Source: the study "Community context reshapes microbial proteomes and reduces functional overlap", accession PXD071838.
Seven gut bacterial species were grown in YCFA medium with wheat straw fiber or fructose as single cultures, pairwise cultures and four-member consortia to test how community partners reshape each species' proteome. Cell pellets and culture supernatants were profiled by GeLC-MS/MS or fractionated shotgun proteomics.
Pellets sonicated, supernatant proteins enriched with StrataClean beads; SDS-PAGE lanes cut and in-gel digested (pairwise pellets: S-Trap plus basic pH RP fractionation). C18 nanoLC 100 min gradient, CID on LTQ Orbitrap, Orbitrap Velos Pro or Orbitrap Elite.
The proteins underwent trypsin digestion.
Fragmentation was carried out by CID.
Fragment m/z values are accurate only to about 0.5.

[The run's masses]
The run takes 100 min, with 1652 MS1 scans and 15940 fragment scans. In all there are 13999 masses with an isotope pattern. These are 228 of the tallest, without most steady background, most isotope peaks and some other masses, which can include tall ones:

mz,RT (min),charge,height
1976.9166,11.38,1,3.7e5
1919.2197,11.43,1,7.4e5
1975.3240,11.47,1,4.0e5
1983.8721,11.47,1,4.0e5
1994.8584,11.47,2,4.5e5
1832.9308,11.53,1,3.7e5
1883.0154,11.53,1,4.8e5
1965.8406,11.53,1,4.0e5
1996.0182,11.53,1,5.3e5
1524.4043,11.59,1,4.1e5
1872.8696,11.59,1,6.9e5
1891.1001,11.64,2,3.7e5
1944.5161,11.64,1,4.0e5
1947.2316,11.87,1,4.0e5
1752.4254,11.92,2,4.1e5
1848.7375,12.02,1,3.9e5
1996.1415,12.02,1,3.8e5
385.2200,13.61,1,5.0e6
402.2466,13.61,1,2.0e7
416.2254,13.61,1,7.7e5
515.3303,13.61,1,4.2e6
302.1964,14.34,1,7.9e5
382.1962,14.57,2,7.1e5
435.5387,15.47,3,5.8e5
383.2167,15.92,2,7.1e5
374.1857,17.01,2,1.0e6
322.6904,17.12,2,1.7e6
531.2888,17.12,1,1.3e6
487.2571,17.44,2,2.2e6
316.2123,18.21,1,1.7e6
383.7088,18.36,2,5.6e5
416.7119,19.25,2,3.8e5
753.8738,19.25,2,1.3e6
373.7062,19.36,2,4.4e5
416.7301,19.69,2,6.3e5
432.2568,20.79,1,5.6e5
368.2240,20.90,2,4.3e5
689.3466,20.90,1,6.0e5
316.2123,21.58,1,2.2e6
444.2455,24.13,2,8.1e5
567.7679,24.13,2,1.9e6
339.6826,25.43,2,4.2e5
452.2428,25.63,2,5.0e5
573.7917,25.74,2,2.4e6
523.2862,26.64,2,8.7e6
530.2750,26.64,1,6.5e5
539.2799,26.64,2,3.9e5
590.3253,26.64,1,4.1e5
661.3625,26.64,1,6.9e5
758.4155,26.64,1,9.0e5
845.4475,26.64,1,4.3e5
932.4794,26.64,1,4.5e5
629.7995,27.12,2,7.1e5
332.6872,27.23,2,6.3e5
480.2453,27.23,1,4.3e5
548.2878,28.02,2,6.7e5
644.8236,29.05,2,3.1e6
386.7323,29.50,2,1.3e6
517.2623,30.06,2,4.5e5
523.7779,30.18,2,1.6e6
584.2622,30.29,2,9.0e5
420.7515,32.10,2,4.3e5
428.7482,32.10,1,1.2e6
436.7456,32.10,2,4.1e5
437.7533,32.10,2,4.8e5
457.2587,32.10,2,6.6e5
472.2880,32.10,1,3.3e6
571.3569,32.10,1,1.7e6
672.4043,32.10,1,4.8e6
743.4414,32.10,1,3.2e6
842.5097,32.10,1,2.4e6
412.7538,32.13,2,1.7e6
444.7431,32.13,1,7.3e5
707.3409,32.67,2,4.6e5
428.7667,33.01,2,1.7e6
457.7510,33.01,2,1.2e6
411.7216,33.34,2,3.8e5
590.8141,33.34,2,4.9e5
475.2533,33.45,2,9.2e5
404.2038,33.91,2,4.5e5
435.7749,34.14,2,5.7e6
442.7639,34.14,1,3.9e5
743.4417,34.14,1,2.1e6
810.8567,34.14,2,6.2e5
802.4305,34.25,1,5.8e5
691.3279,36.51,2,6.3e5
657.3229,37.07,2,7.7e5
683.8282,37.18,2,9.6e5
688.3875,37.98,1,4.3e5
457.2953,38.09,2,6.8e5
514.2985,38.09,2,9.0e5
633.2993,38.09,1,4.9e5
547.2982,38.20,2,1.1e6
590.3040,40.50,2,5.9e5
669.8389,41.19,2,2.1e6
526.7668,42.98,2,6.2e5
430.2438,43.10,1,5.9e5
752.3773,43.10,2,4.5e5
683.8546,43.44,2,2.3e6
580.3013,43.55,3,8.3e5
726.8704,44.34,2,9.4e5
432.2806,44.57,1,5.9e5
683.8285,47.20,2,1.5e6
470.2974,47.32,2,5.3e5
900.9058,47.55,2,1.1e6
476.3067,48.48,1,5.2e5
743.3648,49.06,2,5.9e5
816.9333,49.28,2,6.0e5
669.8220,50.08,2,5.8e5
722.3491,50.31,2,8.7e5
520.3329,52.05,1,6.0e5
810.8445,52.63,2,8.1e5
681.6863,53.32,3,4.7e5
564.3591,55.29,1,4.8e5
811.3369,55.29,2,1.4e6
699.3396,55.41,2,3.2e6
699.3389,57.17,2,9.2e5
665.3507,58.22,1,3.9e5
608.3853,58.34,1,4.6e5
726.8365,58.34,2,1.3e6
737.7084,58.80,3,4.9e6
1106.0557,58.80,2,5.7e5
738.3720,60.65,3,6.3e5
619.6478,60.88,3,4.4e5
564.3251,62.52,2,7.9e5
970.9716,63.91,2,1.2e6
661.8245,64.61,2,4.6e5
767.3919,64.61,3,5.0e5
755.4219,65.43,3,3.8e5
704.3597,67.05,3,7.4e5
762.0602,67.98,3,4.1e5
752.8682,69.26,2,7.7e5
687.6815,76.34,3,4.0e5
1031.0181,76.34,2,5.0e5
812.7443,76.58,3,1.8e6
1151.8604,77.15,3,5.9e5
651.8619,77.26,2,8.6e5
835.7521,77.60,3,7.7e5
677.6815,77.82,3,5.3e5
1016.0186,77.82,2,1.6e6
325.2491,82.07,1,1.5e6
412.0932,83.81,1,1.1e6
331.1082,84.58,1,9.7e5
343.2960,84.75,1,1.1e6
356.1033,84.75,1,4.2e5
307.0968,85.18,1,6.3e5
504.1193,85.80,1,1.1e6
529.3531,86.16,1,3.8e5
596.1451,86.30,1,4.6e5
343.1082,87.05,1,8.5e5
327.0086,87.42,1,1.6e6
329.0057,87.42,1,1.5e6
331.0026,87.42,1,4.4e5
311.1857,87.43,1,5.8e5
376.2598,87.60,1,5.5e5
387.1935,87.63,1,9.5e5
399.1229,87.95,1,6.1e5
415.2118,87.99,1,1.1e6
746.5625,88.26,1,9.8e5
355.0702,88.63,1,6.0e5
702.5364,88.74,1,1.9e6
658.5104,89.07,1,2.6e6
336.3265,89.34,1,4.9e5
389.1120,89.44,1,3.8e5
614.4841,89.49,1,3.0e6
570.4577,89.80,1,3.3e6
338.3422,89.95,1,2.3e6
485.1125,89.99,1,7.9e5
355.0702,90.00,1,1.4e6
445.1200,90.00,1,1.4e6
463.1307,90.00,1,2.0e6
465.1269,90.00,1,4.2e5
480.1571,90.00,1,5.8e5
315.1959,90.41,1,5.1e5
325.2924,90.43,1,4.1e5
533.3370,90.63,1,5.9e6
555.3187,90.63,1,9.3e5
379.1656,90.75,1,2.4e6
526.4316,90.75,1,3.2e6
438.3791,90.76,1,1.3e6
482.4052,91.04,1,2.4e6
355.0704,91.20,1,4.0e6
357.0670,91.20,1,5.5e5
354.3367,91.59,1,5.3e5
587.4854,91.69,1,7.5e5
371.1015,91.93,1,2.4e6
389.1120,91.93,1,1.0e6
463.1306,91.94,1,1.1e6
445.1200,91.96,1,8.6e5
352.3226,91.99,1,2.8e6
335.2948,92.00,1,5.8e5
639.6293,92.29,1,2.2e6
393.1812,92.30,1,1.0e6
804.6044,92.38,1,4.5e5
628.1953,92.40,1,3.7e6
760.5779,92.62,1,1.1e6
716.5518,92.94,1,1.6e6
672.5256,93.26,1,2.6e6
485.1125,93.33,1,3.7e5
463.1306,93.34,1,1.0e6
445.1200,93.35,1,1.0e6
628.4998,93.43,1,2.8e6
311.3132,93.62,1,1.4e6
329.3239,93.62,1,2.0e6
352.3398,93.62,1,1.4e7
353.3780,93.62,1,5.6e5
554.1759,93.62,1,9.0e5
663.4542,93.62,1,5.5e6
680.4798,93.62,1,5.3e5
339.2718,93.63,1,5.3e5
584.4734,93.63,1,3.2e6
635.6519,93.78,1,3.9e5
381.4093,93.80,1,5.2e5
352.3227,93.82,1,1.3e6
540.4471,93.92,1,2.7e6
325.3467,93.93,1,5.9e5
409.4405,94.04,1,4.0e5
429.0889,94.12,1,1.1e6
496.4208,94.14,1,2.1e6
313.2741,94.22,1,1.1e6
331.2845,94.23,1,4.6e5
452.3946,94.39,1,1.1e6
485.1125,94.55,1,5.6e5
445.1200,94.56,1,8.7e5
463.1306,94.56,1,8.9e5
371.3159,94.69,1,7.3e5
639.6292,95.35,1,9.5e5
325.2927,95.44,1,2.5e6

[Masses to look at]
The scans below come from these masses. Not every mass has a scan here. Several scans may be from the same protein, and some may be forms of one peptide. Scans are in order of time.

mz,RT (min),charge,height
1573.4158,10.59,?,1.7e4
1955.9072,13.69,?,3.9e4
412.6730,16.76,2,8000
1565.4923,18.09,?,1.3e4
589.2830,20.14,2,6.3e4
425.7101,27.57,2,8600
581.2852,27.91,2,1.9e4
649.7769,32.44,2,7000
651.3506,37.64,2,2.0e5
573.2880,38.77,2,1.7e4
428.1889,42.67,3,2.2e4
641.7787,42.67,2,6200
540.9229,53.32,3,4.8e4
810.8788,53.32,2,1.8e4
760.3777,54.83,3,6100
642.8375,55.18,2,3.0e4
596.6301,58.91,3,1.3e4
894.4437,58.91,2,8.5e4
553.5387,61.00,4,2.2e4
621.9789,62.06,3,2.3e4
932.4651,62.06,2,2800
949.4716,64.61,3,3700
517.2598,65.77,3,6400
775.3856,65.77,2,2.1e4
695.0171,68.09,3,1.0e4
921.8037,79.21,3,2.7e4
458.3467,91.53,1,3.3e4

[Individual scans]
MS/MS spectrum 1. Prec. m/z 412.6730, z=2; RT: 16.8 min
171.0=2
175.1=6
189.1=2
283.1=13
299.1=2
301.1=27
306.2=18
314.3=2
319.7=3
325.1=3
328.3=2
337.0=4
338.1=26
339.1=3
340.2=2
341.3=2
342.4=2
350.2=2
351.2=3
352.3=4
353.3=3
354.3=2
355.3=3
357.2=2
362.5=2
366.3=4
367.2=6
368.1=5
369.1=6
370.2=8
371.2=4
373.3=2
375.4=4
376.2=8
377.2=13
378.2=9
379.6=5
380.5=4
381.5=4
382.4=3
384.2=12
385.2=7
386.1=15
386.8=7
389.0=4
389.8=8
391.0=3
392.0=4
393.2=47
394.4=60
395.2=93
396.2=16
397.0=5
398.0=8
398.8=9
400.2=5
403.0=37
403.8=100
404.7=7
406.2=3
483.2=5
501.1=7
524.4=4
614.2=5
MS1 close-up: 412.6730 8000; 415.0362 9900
Proposed sequence: EGNMSMR (0.95)
From: Pyruvate, phosphate dikinase (SAMN02745229_00955, A0A1M5W8Z3, Butyrivibrio fibrisolvens)
Labelled peaks: 175.1 = y1; 283.1 = b3-H2O; 301.1 = b3; 306.2 = y2; 376.2 = y3-NH3; 393.2 = y3; 403.8 = precursor-H2O++

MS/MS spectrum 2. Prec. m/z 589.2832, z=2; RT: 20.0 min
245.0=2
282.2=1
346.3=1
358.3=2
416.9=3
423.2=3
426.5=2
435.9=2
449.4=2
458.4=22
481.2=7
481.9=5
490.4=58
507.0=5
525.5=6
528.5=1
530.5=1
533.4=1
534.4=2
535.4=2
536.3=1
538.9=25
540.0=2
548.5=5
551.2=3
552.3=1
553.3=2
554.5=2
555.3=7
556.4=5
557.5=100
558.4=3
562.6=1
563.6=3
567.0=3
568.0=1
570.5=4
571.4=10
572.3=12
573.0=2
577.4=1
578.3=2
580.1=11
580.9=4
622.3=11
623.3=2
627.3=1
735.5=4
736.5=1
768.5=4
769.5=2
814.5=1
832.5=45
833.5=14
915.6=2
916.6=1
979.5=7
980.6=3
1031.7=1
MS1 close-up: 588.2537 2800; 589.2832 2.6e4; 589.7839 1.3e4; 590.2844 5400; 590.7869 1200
Proposed sequence: TPM[+15.9949]PIAQM[+15.9949]EK (0.99)
From: Pyruvate, phosphate dikinase (SAMN02745229_00955, A0A1M5W8Z3, Butyrivibrio fibrisolvens)
Labelled peaks: 416.9 = y7++; 423.2 = y3; 490.4 = y8++; 538.9 = y9++; 551.2 = y4; 552.3 = y4 isotope; 580.1 = precursor-H2O++; 622.3 = y5; 623.3 = y5 isotope; 735.5 = y6; 736.5 = y6 isotope; 832.5 = y7; 833.5 = y7 isotope; 979.5 = y8; 980.6 = y8 isotope

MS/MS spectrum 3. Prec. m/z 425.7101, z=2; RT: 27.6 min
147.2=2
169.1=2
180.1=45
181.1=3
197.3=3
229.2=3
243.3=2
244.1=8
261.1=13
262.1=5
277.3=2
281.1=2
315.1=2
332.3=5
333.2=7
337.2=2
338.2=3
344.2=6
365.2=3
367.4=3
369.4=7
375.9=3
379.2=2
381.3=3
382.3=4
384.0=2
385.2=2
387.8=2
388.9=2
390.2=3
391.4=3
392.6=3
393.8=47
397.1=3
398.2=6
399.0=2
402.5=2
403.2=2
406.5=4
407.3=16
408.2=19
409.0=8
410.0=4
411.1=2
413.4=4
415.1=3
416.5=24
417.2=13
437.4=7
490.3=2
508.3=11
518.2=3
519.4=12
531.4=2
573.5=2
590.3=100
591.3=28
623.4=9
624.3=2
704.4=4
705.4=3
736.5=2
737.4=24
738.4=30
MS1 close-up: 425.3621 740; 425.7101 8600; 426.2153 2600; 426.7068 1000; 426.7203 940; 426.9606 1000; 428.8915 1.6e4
Proposed sequence: IM[+15.9949]AWADK (0.99)
From: Pyruvate, phosphate dikinase (SAMN02745229_00955, A0A1M5W8Z3, Butyrivibrio fibrisolvens)
Labelled peaks: 147.2 = y1; 261.1 = b2; 262.1 = y2; 332.3 = b3; 333.2 = y3; 518.2 = b4; 519.4 = y4; 590.3 = y5; 591.3 = y5 isotope; 704.4 = b6; 737.4 = y6

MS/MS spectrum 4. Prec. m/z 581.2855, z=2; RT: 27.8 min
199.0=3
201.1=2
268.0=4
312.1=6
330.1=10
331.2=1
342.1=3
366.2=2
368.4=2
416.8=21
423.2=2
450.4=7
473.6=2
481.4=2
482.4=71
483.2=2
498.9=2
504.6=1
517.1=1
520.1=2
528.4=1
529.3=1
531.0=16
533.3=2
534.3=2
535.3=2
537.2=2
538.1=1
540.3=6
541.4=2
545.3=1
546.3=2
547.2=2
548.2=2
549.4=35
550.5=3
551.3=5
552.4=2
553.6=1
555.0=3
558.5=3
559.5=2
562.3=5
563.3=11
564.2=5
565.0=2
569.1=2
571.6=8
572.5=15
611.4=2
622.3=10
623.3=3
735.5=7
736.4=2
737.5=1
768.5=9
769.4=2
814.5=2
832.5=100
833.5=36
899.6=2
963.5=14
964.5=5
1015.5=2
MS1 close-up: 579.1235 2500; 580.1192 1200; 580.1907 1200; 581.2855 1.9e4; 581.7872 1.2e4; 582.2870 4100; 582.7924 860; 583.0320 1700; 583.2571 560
Compared with scan 2, this peptide measures about 16.00 Da lighter. Shared peaks include scan 2's y3, y4, y5, y6, y7 and y7++. Moved by the same mass, divided by the ion's charge: that scan's y8 to 963.5, y8++ to 482.4, y9++ to 531.0.
Proposed sequence: TPMPIAQM[+15.9949]EK (0.99)
From: Pyruvate, phosphate dikinase (SAMN02745229_00955, A0A1M5W8Z3, Butyrivibrio fibrisolvens)
Labelled peaks: 199.0 = b2; 312.1 = b3-H2O; 330.1 = b3; 416.8 = y7++; 423.2 = y3; 482.4 = y8++; 531.0 = y9++; 534.3 = y4-NH3; 540.3 = b5; 541.4 = b5 isotope; 551.3 = y4; 552.4 = y4 isotope; 572.5 = precursor-H2O++; 622.3 = y5; 623.3 = y5 isotope; 735.5 = y6; 736.4 = y6 isotope; 832.5 = y7; 833.5 = y7 isotope; 963.5 = y8; 964.5 = y8 isotope

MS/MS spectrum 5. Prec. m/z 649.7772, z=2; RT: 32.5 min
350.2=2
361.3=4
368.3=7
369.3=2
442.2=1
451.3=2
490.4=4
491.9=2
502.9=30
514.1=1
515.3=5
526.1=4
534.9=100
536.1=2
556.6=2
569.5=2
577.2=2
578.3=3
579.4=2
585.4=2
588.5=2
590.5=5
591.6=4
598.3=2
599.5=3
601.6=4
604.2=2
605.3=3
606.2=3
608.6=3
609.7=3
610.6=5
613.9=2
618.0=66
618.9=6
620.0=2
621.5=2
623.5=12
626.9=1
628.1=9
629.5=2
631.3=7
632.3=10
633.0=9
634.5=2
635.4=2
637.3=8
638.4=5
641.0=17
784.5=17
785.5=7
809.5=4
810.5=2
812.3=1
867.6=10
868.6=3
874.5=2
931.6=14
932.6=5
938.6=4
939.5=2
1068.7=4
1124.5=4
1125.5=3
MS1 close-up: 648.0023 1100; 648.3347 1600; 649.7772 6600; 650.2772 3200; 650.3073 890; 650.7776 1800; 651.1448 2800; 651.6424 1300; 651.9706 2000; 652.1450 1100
Proposed sequence: TEHM[+15.9949]FFEADR (0.99)
From: Pyruvate, phosphate dikinase (SAMN02745229_00955, A0A1M5W8Z3, Butyrivibrio fibrisolvens)
Labelled peaks: 350.2 = b3-H2O; 361.3 = y3; 368.3 = b3; 369.3 = b3 isotope; 490.4 = y4; 515.3 = b4; 534.9 = y8++; 599.5 = y9++; 637.3 = y5; 641.0 = precursor-H2O++; 784.5 = y6; 785.5 = y6 isotope; 809.5 = b6; 810.5 = b6 isotope; 931.6 = y7; 932.6 = y7 isotope; 938.6 = b7; 939.5 = b7 isotope; 1068.7 = y8; 1124.5 = b9; 1125.5 = b9 isotope

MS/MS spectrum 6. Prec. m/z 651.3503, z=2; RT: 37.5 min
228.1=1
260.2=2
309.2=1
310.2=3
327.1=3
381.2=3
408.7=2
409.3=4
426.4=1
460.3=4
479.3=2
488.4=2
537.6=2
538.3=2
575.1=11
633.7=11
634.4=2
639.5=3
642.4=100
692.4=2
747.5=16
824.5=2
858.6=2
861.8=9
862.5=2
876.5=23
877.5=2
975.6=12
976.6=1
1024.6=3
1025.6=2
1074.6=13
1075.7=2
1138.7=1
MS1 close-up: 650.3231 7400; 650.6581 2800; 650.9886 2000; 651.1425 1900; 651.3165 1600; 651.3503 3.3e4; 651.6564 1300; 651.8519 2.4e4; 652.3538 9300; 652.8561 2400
Proposed sequence: QVVVETADAEIK (0.99)
From: Pyruvate, phosphate dikinase (SAMN02745229_00955, A0A1M5W8Z3, Butyrivibrio fibrisolvens)
Labelled peaks: 260.2 = y2; 310.2 = b3-NH3; 327.1 = b3; 409.3 = b4-NH3; 426.4 = b4; 460.3 = y4; 575.1 = y5; 639.5 = b6-NH3; 642.4 = precursor-H2O++; 747.5 = y7; 824.5 = b8-H2O; 876.5 = y8; 877.5 = y8 isotope; 975.6 = y9; 976.6 = y9 isotope; 1024.6 = b10-H2O; 1074.6 = y10; 1075.7 = y10 isotope

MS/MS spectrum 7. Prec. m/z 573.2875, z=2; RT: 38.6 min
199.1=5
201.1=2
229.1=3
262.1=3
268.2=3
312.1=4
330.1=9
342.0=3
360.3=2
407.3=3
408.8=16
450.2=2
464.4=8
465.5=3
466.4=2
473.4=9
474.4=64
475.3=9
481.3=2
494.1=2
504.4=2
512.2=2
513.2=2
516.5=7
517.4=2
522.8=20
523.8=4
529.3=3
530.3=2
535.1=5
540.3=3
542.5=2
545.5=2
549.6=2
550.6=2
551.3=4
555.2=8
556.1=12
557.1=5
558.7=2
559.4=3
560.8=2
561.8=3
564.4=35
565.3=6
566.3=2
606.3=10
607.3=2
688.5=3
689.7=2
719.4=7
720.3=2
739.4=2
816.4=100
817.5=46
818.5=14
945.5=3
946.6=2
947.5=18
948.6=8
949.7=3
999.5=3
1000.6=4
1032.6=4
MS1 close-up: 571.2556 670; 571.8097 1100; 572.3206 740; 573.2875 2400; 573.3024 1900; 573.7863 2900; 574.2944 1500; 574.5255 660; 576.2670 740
Relative to scan 4, this peptide measures about 16.00 Da lighter. Shared peaks include scan 4's b2, b3 and b5. Moved by the same mass: that scan's y3 to 407.3, y4 to 535.1, y5 to 606.3, y6 to 719.4, y7 to 816.4.
Proposed sequence: TPMPIAQMEK (0.99)
From: Pyruvate, phosphate dikinase (SAMN02745229_00955, A0A1M5W8Z3, Butyrivibrio fibrisolvens)
Labelled peaks: 199.1 = b2; 312.1 = b3-H2O; 330.1 = b3; 360.3 = y6++; 407.3 = y3; 408.8 = y7++; 474.4 = y8++; 512.2 = a5; 522.8 = y9++; 535.1 = y4; 540.3 = b5; 564.4 = precursor-H2O++; 606.3 = y5; 607.3 = y5 isotope; 719.4 = y6; 720.3 = y6 isotope; 739.4 = b7; 816.4 = y7; 817.5 = y7 isotope; 947.5 = y8; 948.6 = y8 isotope; 999.5 = b9

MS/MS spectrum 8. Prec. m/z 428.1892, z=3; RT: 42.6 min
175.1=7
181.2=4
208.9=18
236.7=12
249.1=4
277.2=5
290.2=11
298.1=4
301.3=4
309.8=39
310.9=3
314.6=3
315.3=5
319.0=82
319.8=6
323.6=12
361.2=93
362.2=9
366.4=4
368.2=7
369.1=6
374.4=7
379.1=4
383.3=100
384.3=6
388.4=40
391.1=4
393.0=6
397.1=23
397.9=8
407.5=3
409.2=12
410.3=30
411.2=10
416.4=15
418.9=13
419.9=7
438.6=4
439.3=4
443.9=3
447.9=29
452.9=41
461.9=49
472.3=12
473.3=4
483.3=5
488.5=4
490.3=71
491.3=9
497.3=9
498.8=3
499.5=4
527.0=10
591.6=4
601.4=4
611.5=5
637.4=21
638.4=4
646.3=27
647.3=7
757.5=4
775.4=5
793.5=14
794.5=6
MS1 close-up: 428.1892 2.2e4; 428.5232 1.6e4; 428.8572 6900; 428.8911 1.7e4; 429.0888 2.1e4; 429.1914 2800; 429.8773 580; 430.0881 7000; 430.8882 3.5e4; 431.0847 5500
Against scan 5, this peptide measures about 15.99 Da lighter. Shared peaks include that scan's b3, y3, y4 and y5. Moved by the same mass, divided by the ion's charge: scan 5's b6 to 793.5, y8++ to 527.0.
Proposed sequence: TEHMFFEADR (0.99)
From: Pyruvate, phosphate dikinase (SAMN02745229_00955, A0A1M5W8Z3, Butyrivibrio fibrisolvens)
Labelled peaks: 175.1 = y1; 290.2 = y2; 319.0 = y5++; 323.6 = b5++; 361.2 = y3; 362.2 = y3 isotope; 368.2 = b3; 388.4 = b6-H2O++; 397.1 = b6++; 452.9 = b7-H2O++; 461.9 = b7++; 472.3 = y4-H2O; 490.3 = y4; 491.3 = y4 isotope; 497.3 = b8++; 527.0 = y8++; 637.4 = y5; 638.4 = y5 isotope; 646.3 = b5; 647.3 = b5 isotope; 775.4 = b6-H2O; 793.5 = b6; 794.5 = b6 isotope

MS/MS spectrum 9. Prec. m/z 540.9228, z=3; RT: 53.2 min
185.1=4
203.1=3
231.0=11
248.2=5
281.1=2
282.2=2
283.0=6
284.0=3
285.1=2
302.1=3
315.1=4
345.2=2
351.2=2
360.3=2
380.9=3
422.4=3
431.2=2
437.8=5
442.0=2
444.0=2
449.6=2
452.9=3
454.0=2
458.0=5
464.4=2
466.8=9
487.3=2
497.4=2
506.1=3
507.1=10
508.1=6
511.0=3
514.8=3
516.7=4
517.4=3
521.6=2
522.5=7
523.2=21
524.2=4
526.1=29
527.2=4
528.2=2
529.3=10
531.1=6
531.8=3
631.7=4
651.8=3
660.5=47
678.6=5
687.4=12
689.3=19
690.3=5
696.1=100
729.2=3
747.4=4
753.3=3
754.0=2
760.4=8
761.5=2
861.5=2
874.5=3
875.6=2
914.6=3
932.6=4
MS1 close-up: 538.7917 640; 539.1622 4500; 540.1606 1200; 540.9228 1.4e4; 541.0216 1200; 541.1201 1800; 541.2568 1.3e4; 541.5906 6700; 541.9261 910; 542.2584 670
Proposed sequence: DDAGKFLNAYYDTK (0.99)
From: Pyruvate, phosphate dikinase (SAMN02745229_00955, A0A1M5W8Z3, Butyrivibrio fibrisolvens)
Labelled peaks: 203.1 = a2; 231.0 = b2; 248.2 = y2; 302.1 = b3; 431.2 = b8++; 437.8 = y7++; 466.8 = b9++; 526.1 = y4; 527.2 = y4 isotope; 660.5 = y11++; 687.4 = b12++; 689.3 = y5; 690.3 = y5 isotope; 696.1 = y12++; 747.4 = b7; 760.4 = y6; 761.5 = y6 isotope; 874.5 = y7; 875.6 = y7 isotope

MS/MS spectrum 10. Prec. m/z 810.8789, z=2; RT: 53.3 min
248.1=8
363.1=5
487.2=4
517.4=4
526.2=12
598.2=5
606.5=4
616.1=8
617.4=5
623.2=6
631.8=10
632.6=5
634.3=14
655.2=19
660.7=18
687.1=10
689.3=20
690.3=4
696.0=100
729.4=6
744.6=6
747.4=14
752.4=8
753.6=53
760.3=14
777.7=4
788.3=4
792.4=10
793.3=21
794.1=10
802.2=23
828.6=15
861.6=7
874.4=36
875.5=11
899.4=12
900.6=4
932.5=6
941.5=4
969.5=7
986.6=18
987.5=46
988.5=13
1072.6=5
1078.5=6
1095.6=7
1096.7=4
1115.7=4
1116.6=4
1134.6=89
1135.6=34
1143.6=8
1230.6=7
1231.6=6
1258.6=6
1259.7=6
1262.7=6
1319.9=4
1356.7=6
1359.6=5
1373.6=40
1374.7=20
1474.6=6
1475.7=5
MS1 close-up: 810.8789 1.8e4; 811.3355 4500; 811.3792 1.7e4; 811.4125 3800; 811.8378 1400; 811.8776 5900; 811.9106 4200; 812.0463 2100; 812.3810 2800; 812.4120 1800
Same neutral mass as scan 9, at another charge and at about the same time. Recurring here: scan 9's b7, y2, y4, y5, y6, y7, y11++ and y12++.
Proposed sequence: DDAGKFLNAYYDTK (0.99)
From: Pyruvate, phosphate dikinase (SAMN02745229_00955, A0A1M5W8Z3, Butyrivibrio fibrisolvens)
Labelled peaks: 248.1 = y2; 363.1 = y3; 487.2 = b5; 526.2 = y4; 617.4 = b6-NH3; 631.8 = y10++; 634.3 = b6; 660.7 = y11++; 689.3 = y5; 690.3 = y5 isotope; 696.0 = y12++; 729.4 = b7-H2O; 747.4 = b7; 753.6 = y13++; 760.3 = y6; 861.6 = b8; 874.4 = y7; 875.5 = y7 isotope; 932.5 = b9; 969.5 = y8-H2O; 987.5 = y8; 988.5 = y8 isotope; 1078.5 = b10-NH3; 1095.6 = b10; 1096.7 = b10 isotope; 1134.6 = y9; 1135.6 = y9 isotope; 1230.6 = a11; 1258.6 = b11; 1262.7 = y10; 1356.7 = b12-NH3; 1373.6 = b12; 1374.7 = b12 isotope; 1474.6 = b13; 1475.7 = b13 isotope

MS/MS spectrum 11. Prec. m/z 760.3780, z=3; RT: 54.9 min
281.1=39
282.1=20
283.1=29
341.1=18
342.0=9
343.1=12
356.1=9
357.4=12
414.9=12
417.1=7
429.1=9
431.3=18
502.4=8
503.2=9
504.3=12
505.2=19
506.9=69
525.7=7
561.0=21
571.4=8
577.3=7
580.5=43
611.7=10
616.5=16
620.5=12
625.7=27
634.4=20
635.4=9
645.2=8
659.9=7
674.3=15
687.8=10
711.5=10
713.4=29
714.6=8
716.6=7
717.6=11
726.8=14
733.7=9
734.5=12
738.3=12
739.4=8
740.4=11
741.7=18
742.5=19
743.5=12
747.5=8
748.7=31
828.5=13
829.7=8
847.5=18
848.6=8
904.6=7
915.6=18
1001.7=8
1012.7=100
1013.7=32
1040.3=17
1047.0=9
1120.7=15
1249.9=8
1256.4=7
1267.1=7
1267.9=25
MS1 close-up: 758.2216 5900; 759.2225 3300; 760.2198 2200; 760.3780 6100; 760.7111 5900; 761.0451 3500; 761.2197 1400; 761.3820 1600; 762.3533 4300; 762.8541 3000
Proposed sequence: AEYKNQLGTDFPSDPVEQLK (0.99)
From: Pyruvate, phosphate dikinase (SAMN02745229_00955, A0A1M5W8Z3, Butyrivibrio fibrisolvens)
Labelled peaks: 357.4 = y6++; 414.9 = y7++; 506.9 = y9++; 561.0 = b10++; 571.4 = y10-H2O++; 580.5 = y10++; 616.5 = y5; 625.7 = b11-H2O++; 634.4 = b11++; 713.4 = y6; 714.6 = y6 isotope; 716.6 = b6-H2O; 726.8 = b13++; 734.5 = b6; 828.5 = y7; 829.7 = y7 isotope; 847.5 = b7; 848.6 = b7 isotope; 904.6 = b8; 915.6 = y8; 1001.7 = b18-H2O++; 1012.7 = y9; 1013.7 = y9 isotope; 1040.3 = y18++; 1120.7 = b10; 1249.9 = b11-H2O; 1267.9 = b11

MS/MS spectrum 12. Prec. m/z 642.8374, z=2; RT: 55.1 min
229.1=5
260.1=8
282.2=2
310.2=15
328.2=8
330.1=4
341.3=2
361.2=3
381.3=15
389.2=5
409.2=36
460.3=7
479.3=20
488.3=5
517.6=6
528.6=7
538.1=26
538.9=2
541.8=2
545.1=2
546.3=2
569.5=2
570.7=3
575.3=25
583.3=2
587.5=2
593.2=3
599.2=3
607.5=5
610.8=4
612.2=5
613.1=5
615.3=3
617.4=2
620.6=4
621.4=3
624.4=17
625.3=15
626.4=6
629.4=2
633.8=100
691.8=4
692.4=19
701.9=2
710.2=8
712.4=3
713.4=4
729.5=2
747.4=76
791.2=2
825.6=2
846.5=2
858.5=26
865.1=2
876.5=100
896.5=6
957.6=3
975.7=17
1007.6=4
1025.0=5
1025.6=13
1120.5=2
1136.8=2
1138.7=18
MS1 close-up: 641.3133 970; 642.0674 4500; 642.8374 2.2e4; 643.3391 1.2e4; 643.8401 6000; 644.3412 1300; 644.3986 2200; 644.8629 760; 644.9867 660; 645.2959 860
Relative to scan 6, the neutral mass is about 17.03 Da lighter. Recurring here: that scan's y2, y4, y5, y7, y8 and y9. Shifted by that mass: that scan's b3 to 310.2, b4 to 409.2.
Proposed sequence: [-17.0265]-QVVVETADAEIK (0.99)
From: Pyruvate, phosphate dikinase (SAMN02745229_00955, A0A1M5W8Z3, Butyrivibrio fibrisolvens)
Labelled peaks: 260.1 = y2; 282.2 = a3; 310.2 = b3; 381.3 = a4; 389.2 = y3; 409.2 = b4; 460.3 = y4; 479.3 = y9-H2O++; 488.3 = y9++; 538.1 = y10++ or b5; 575.3 = y5; 629.4 = y6-NH3; 633.8 = precursor-H2O++; 692.4 = b7-H2O; 710.2 = b7; 729.5 = y7-H2O; 747.4 = y7; 825.6 = b8; 858.5 = y8-H2O; 876.5 = y8; 896.5 = b9; 957.6 = y9-H2O; 975.7 = y9; 1007.6 = b10-H2O; 1025.6 = b10; 1120.5 = b11-H2O; 1138.7 = b11

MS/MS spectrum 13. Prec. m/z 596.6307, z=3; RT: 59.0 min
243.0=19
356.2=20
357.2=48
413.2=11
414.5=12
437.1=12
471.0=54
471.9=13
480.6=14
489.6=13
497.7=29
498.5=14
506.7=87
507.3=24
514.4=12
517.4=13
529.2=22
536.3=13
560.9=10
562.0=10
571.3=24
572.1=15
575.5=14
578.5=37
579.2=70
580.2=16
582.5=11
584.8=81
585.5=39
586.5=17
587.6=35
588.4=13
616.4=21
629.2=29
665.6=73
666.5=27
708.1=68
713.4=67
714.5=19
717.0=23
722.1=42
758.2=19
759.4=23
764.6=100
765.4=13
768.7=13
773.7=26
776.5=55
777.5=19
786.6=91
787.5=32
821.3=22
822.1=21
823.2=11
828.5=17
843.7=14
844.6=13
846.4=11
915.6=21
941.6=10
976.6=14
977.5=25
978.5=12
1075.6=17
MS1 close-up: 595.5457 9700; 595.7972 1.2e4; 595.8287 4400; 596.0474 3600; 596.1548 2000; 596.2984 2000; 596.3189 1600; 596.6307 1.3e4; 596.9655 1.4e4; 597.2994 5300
Relative to scan 11, this peptide measures about 491.24 Da lighter. Shared peaks include scan 11's y5, y6, y6++, y7, y8 and y9++. Moved by the same mass: that scan's b6 to 243.0 (b2 here), b7 to 356.2 (b3 here), b8 to 413.2 (b4 here), b10 to 629.2 (b6 here), b11 to 776.5 (b7 here).
Proposed sequence: NQLGTDFPSDPVEQLK (0.99)
From: Pyruvate, phosphate dikinase (SAMN02745229_00955, A0A1M5W8Z3, Butyrivibrio fibrisolvens)
Labelled peaks: 243.0 = b2; 356.2 = b3; 357.2 = y6++; 413.2 = b4; 506.7 = y9++; 514.4 = b5; 517.4 = y4; 616.4 = y5; 629.2 = b6; 713.4 = y6; 714.5 = y6 isotope; 717.0 = y13++; 759.4 = b7-NH3; 773.7 = y14++; 776.5 = b7; 777.5 = b7 isotope; 828.5 = y7; 915.6 = y8; 1075.6 = b10

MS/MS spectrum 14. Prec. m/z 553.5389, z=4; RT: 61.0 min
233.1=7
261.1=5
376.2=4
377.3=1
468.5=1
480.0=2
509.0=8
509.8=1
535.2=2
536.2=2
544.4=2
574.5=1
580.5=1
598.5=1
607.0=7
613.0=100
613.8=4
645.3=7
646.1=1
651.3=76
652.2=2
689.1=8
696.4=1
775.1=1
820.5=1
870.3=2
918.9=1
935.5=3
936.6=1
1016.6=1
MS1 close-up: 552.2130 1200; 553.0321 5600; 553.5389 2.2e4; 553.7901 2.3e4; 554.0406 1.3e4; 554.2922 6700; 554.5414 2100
Proposed sequence: FLDPPLHEFVPTEDADIKK (0.90)
From: Pyruvate, phosphate dikinase (SAMN02745229_00955, A0A1M5W8Z3, Butyrivibrio fibrisolvens)
Labelled peaks: 233.1 = a2; 261.1 = b2; 376.2 = b3; 377.3 = b3 isotope; 509.0 = y9++; 613.0 = y16+++; 651.3 = y17+++

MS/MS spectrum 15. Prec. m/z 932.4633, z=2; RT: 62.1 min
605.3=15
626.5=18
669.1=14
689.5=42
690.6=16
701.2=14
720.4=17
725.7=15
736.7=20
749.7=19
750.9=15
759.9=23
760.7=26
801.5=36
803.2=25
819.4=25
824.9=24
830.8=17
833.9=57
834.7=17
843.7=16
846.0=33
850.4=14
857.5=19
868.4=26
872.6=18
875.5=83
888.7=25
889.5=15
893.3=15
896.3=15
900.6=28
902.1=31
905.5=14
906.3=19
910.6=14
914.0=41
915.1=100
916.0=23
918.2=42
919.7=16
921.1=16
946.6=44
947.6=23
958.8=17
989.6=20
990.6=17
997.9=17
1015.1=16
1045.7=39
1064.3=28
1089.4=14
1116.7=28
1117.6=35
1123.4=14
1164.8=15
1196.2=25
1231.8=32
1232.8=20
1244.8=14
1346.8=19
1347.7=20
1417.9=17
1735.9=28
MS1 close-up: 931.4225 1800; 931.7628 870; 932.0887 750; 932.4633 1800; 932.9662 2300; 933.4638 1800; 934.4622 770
Proposed sequence: VVFTADDAVAWAERGEK (0.99)
From: Pyruvate, phosphate dikinase (SAMN02745229_00955, A0A1M5W8Z3, Butyrivibrio fibrisolvens)
Labelled peaks: 605.3 = a6; 689.5 = y6; 690.6 = y6 isotope; 720.4 = a7; 759.9 = y14++; 801.5 = b8-H2O; 819.4 = b8; 833.9 = y15++; 857.5 = y7-H2O; 875.5 = y7; 900.6 = b9-H2O; 946.6 = y8; 947.6 = y8 isotope; 989.6 = b10; 1045.7 = y9; 1116.7 = y10; 1231.8 = y11; 1232.8 = y11 isotope; 1346.8 = y12; 1417.9 = y13

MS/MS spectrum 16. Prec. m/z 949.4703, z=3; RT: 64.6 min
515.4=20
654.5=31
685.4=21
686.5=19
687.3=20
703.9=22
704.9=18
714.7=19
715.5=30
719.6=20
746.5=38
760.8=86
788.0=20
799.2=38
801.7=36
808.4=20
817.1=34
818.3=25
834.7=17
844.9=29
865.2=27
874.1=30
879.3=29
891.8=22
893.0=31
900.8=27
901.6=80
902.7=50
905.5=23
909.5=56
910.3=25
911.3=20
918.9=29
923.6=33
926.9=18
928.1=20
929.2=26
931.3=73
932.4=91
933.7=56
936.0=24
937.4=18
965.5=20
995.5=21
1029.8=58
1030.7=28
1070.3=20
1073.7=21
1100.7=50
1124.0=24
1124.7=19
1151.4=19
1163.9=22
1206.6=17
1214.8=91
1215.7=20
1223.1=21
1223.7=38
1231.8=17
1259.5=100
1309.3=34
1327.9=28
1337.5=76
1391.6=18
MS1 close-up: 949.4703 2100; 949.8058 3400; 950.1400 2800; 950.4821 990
Proposed sequence: DPATGENKLM[+15.9949]GEFLINAQGEDVVAGVR (0.99)
From: Pyruvate, phosphate dikinase (SAMN02745229_00955, A0A1M5W8Z3, Butyrivibrio fibrisolvens)
Labelled peaks: 515.4 = y10++; 685.4 = b7; 703.9 = b13++; 715.5 = y7; 760.8 = b14++; 817.1 = b15++; 865.2 = b16-H2O++; 874.1 = b16++; 901.6 = y9; 902.7 = y9 isotope; 909.5 = b17++; 1029.8 = y10; 1030.7 = y10 isotope; 1073.7 = b10; 1100.7 = y11; 1124.0 = b21++; 1214.8 = y12; 1215.7 = y12 isotope; 1231.8 = y23++; 1327.9 = b26-H2O++ or y13

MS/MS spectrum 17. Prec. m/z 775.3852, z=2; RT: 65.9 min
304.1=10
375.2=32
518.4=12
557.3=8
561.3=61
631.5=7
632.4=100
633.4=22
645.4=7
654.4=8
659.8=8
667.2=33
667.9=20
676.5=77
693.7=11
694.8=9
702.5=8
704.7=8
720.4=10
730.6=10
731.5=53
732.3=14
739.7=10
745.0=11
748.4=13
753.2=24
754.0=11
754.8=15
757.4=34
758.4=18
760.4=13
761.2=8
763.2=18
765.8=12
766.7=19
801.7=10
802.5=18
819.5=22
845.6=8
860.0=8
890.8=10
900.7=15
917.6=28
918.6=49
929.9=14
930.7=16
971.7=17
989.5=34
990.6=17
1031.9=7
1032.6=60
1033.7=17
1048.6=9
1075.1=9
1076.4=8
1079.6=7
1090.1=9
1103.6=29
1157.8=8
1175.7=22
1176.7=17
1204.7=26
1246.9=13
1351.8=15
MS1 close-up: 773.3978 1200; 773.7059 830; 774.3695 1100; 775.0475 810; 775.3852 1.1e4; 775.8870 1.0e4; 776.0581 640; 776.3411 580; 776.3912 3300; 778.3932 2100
Against scan 15, the neutral mass is about 314.16 Da lighter. The peaks in common include scan 15's b8 and b10. Shifted by that mass: scan 15's y6 to 375.2 (y3 here), y7 to 561.3 (y4 here), y8 to 632.4 (y5 here), y9 to 731.5 (y6 here), y10 to 802.5 (y7 here).
Proposed sequence: VVFTADDAVAWAER (0.99)
From: Pyruvate, phosphate dikinase (SAMN02745229_00955, A0A1M5W8Z3, Butyrivibrio fibrisolvens)
Labelled peaks: 304.1 = y2; 375.2 = y3; 518.4 = b5; 561.3 = y4; 632.4 = y5; 633.4 = b6; 676.5 = y12++; 731.5 = y6; 732.3 = y6 isotope; 748.4 = b7; 766.7 = precursor-H2O++; 802.5 = y7; 819.5 = b8; 917.6 = y8; 918.6 = b9; 971.7 = b10-H2O; 989.5 = b10; 990.6 = b10 isotope; 1032.6 = y9; 1033.7 = y9 isotope; 1103.6 = y10; 1157.8 = b11-H2O; 1175.7 = b11; 1176.7 = b11 isotope; 1204.7 = y11; 1351.8 = y12

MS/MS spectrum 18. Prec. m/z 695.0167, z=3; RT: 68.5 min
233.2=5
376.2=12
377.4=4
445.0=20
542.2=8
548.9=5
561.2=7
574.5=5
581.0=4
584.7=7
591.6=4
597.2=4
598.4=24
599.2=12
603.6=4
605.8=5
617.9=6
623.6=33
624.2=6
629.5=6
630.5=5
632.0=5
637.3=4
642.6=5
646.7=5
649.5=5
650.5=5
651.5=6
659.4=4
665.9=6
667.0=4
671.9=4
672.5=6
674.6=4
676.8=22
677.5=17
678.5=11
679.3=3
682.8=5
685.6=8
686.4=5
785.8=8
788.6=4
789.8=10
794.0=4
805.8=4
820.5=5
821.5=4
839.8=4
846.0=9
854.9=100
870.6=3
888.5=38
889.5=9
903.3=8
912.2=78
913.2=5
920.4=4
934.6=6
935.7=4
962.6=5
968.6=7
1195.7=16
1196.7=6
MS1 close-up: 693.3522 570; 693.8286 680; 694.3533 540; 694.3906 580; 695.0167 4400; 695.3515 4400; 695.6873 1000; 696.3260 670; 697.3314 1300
Proposed sequence: FLDPPLHEFVPTEDADIK (0.99)
From: Pyruvate, phosphate dikinase (SAMN02745229_00955, A0A1M5W8Z3, Butyrivibrio fibrisolvens)
Labelled peaks: 233.2 = a2; 376.2 = b3; 377.4 = b3 isotope; 445.0 = y8++; 548.9 = b9++; 561.2 = y5; 598.4 = b10++; 623.6 = y11-H2O++; 820.5 = b7; 854.9 = b15++ or y15++; 888.5 = y8; 889.5 = y8 isotope; 912.2 = y16++; 968.6 = y17++; 1195.7 = b10; 1196.7 = b10 isotope

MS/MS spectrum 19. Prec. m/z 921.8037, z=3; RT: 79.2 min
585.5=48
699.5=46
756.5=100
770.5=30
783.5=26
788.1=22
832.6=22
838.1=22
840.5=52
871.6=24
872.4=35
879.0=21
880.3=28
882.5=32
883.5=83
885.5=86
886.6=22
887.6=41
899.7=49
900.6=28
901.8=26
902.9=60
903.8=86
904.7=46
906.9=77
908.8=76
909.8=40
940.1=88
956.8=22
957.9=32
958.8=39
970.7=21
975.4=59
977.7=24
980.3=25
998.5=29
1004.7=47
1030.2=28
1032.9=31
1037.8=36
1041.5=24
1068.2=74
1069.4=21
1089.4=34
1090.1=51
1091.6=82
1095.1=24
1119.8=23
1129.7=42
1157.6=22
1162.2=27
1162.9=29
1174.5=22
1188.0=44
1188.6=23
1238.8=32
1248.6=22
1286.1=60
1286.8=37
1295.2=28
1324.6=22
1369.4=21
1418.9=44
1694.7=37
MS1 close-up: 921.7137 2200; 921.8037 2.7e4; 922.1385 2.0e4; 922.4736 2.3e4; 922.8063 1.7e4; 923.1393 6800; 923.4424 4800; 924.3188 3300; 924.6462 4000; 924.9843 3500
Proposed sequence: ILPYQQNDFEGLFEALEGNPVTIR (0.90)
From: Pyruvate, phosphate dikinase (SAMN02745229_00955, A0A1M5W8Z3, Butyrivibrio fibrisolvens)
Labelled peaks: 585.5 = y5; 699.5 = y6; 756.5 = y7; 783.5 = b13++; 840.5 = b7-NH3; 883.5 = b15++; 885.5 = y8; 886.6 = y8 isotope; 940.1 = b16++; 998.5 = y9; 1004.7 = b17++; 1032.9 = b18++; 1090.1 = b19++; 1129.7 = b20-H2O++; 1188.0 = b21++; 1238.8 = b22++; 1248.6 = b10; 1286.1 = b23-H2O++; 1295.2 = b23++; 1418.9 = b12

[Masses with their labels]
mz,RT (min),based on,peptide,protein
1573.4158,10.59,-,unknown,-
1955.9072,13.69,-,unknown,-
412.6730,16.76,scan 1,EGNMSMR,"Pyruvate, phosphate dikinase (A0A1M5W8Z3)"
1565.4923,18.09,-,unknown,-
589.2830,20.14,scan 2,TPM[+15.9949]PIAQM[+15.9949]EK,"Pyruvate, phosphate dikinase (A0A1M5W8Z3)"
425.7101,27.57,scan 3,IM[+15.9949]AWADK,"Pyruvate, phosphate dikinase (A0A1M5W8Z3)"
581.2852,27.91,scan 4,TPMPIAQM[+15.9949]EK,"Pyruvate, phosphate dikinase (A0A1M5W8Z3)"
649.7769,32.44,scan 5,TEHM[+15.9949]FFEADR,"Pyruvate, phosphate dikinase (A0A1M5W8Z3)"
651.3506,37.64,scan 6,QVVVETADAEIK,"Pyruvate, phosphate dikinase (A0A1M5W8Z3)"
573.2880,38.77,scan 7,TPMPIAQMEK,"Pyruvate, phosphate dikinase (A0A1M5W8Z3)"
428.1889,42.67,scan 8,TEHMFFEADR,"Pyruvate, phosphate dikinase (A0A1M5W8Z3)"
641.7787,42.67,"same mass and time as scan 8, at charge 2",TEHMFFEADR,"Pyruvate, phosphate dikinase (A0A1M5W8Z3)"
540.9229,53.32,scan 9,DDAGKFLNAYYDTK,"Pyruvate, phosphate dikinase (A0A1M5W8Z3)"
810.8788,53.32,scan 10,DDAGKFLNAYYDTK,"Pyruvate, phosphate dikinase (A0A1M5W8Z3)"
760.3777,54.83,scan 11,AEYKNQLGTDFPSDPVEQLK,"Pyruvate, phosphate dikinase (A0A1M5W8Z3)"
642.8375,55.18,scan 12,[-17.0265]-QVVVETADAEIK,"Pyruvate, phosphate dikinase (A0A1M5W8Z3)"
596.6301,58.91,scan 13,NQLGTDFPSDPVEQLK,"Pyruvate, phosphate dikinase (A0A1M5W8Z3)"
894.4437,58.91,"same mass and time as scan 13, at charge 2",NQLGTDFPSDPVEQLK,"Pyruvate, phosphate dikinase (A0A1M5W8Z3)"
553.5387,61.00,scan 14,FLDPPLHEFVPTEDADIKK,"Pyruvate, phosphate dikinase (A0A1M5W8Z3)"
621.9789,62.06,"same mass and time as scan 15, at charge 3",VVFTADDAVAWAERGEK,"Pyruvate, phosphate dikinase (A0A1M5W8Z3)"
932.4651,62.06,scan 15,VVFTADDAVAWAERGEK,"Pyruvate, phosphate dikinase (A0A1M5W8Z3)"
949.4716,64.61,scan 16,DPATGENKLM[+15.9949]GEFLINAQGEDVVAGVR,"Pyruvate, phosphate dikinase (A0A1M5W8Z3)"
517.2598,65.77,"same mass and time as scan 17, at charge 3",VVFTADDAVAWAER,"Pyruvate, phosphate dikinase (A0A1M5W8Z3)"
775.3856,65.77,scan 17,VVFTADDAVAWAER,"Pyruvate, phosphate dikinase (A0A1M5W8Z3)"
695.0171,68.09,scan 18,FLDPPLHEFVPTEDADIK,"Pyruvate, phosphate dikinase (A0A1M5W8Z3)"
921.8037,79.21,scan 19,ILPYQQNDFEGLFEALEGNPVTIR,"Pyruvate, phosphate dikinase (A0A1M5W8Z3)"
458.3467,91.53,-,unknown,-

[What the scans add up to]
- Scans 1, 2, 3, 4, 5, 6, 7, 8, 9, 10, 11, 12, 13, 14, 15, 16, 17, 18 and 19: 14 peptides of Pyruvate, phosphate dikinase (SAMN02745229_00955, A0A1M5W8Z3, Butyrivibrio fibrisolvens). These scans cover residues 11-17, 189-208, 263-299, 410-426, 527-533, 565-574, 597-639, 723-734 and 784-797 of its 879 residues.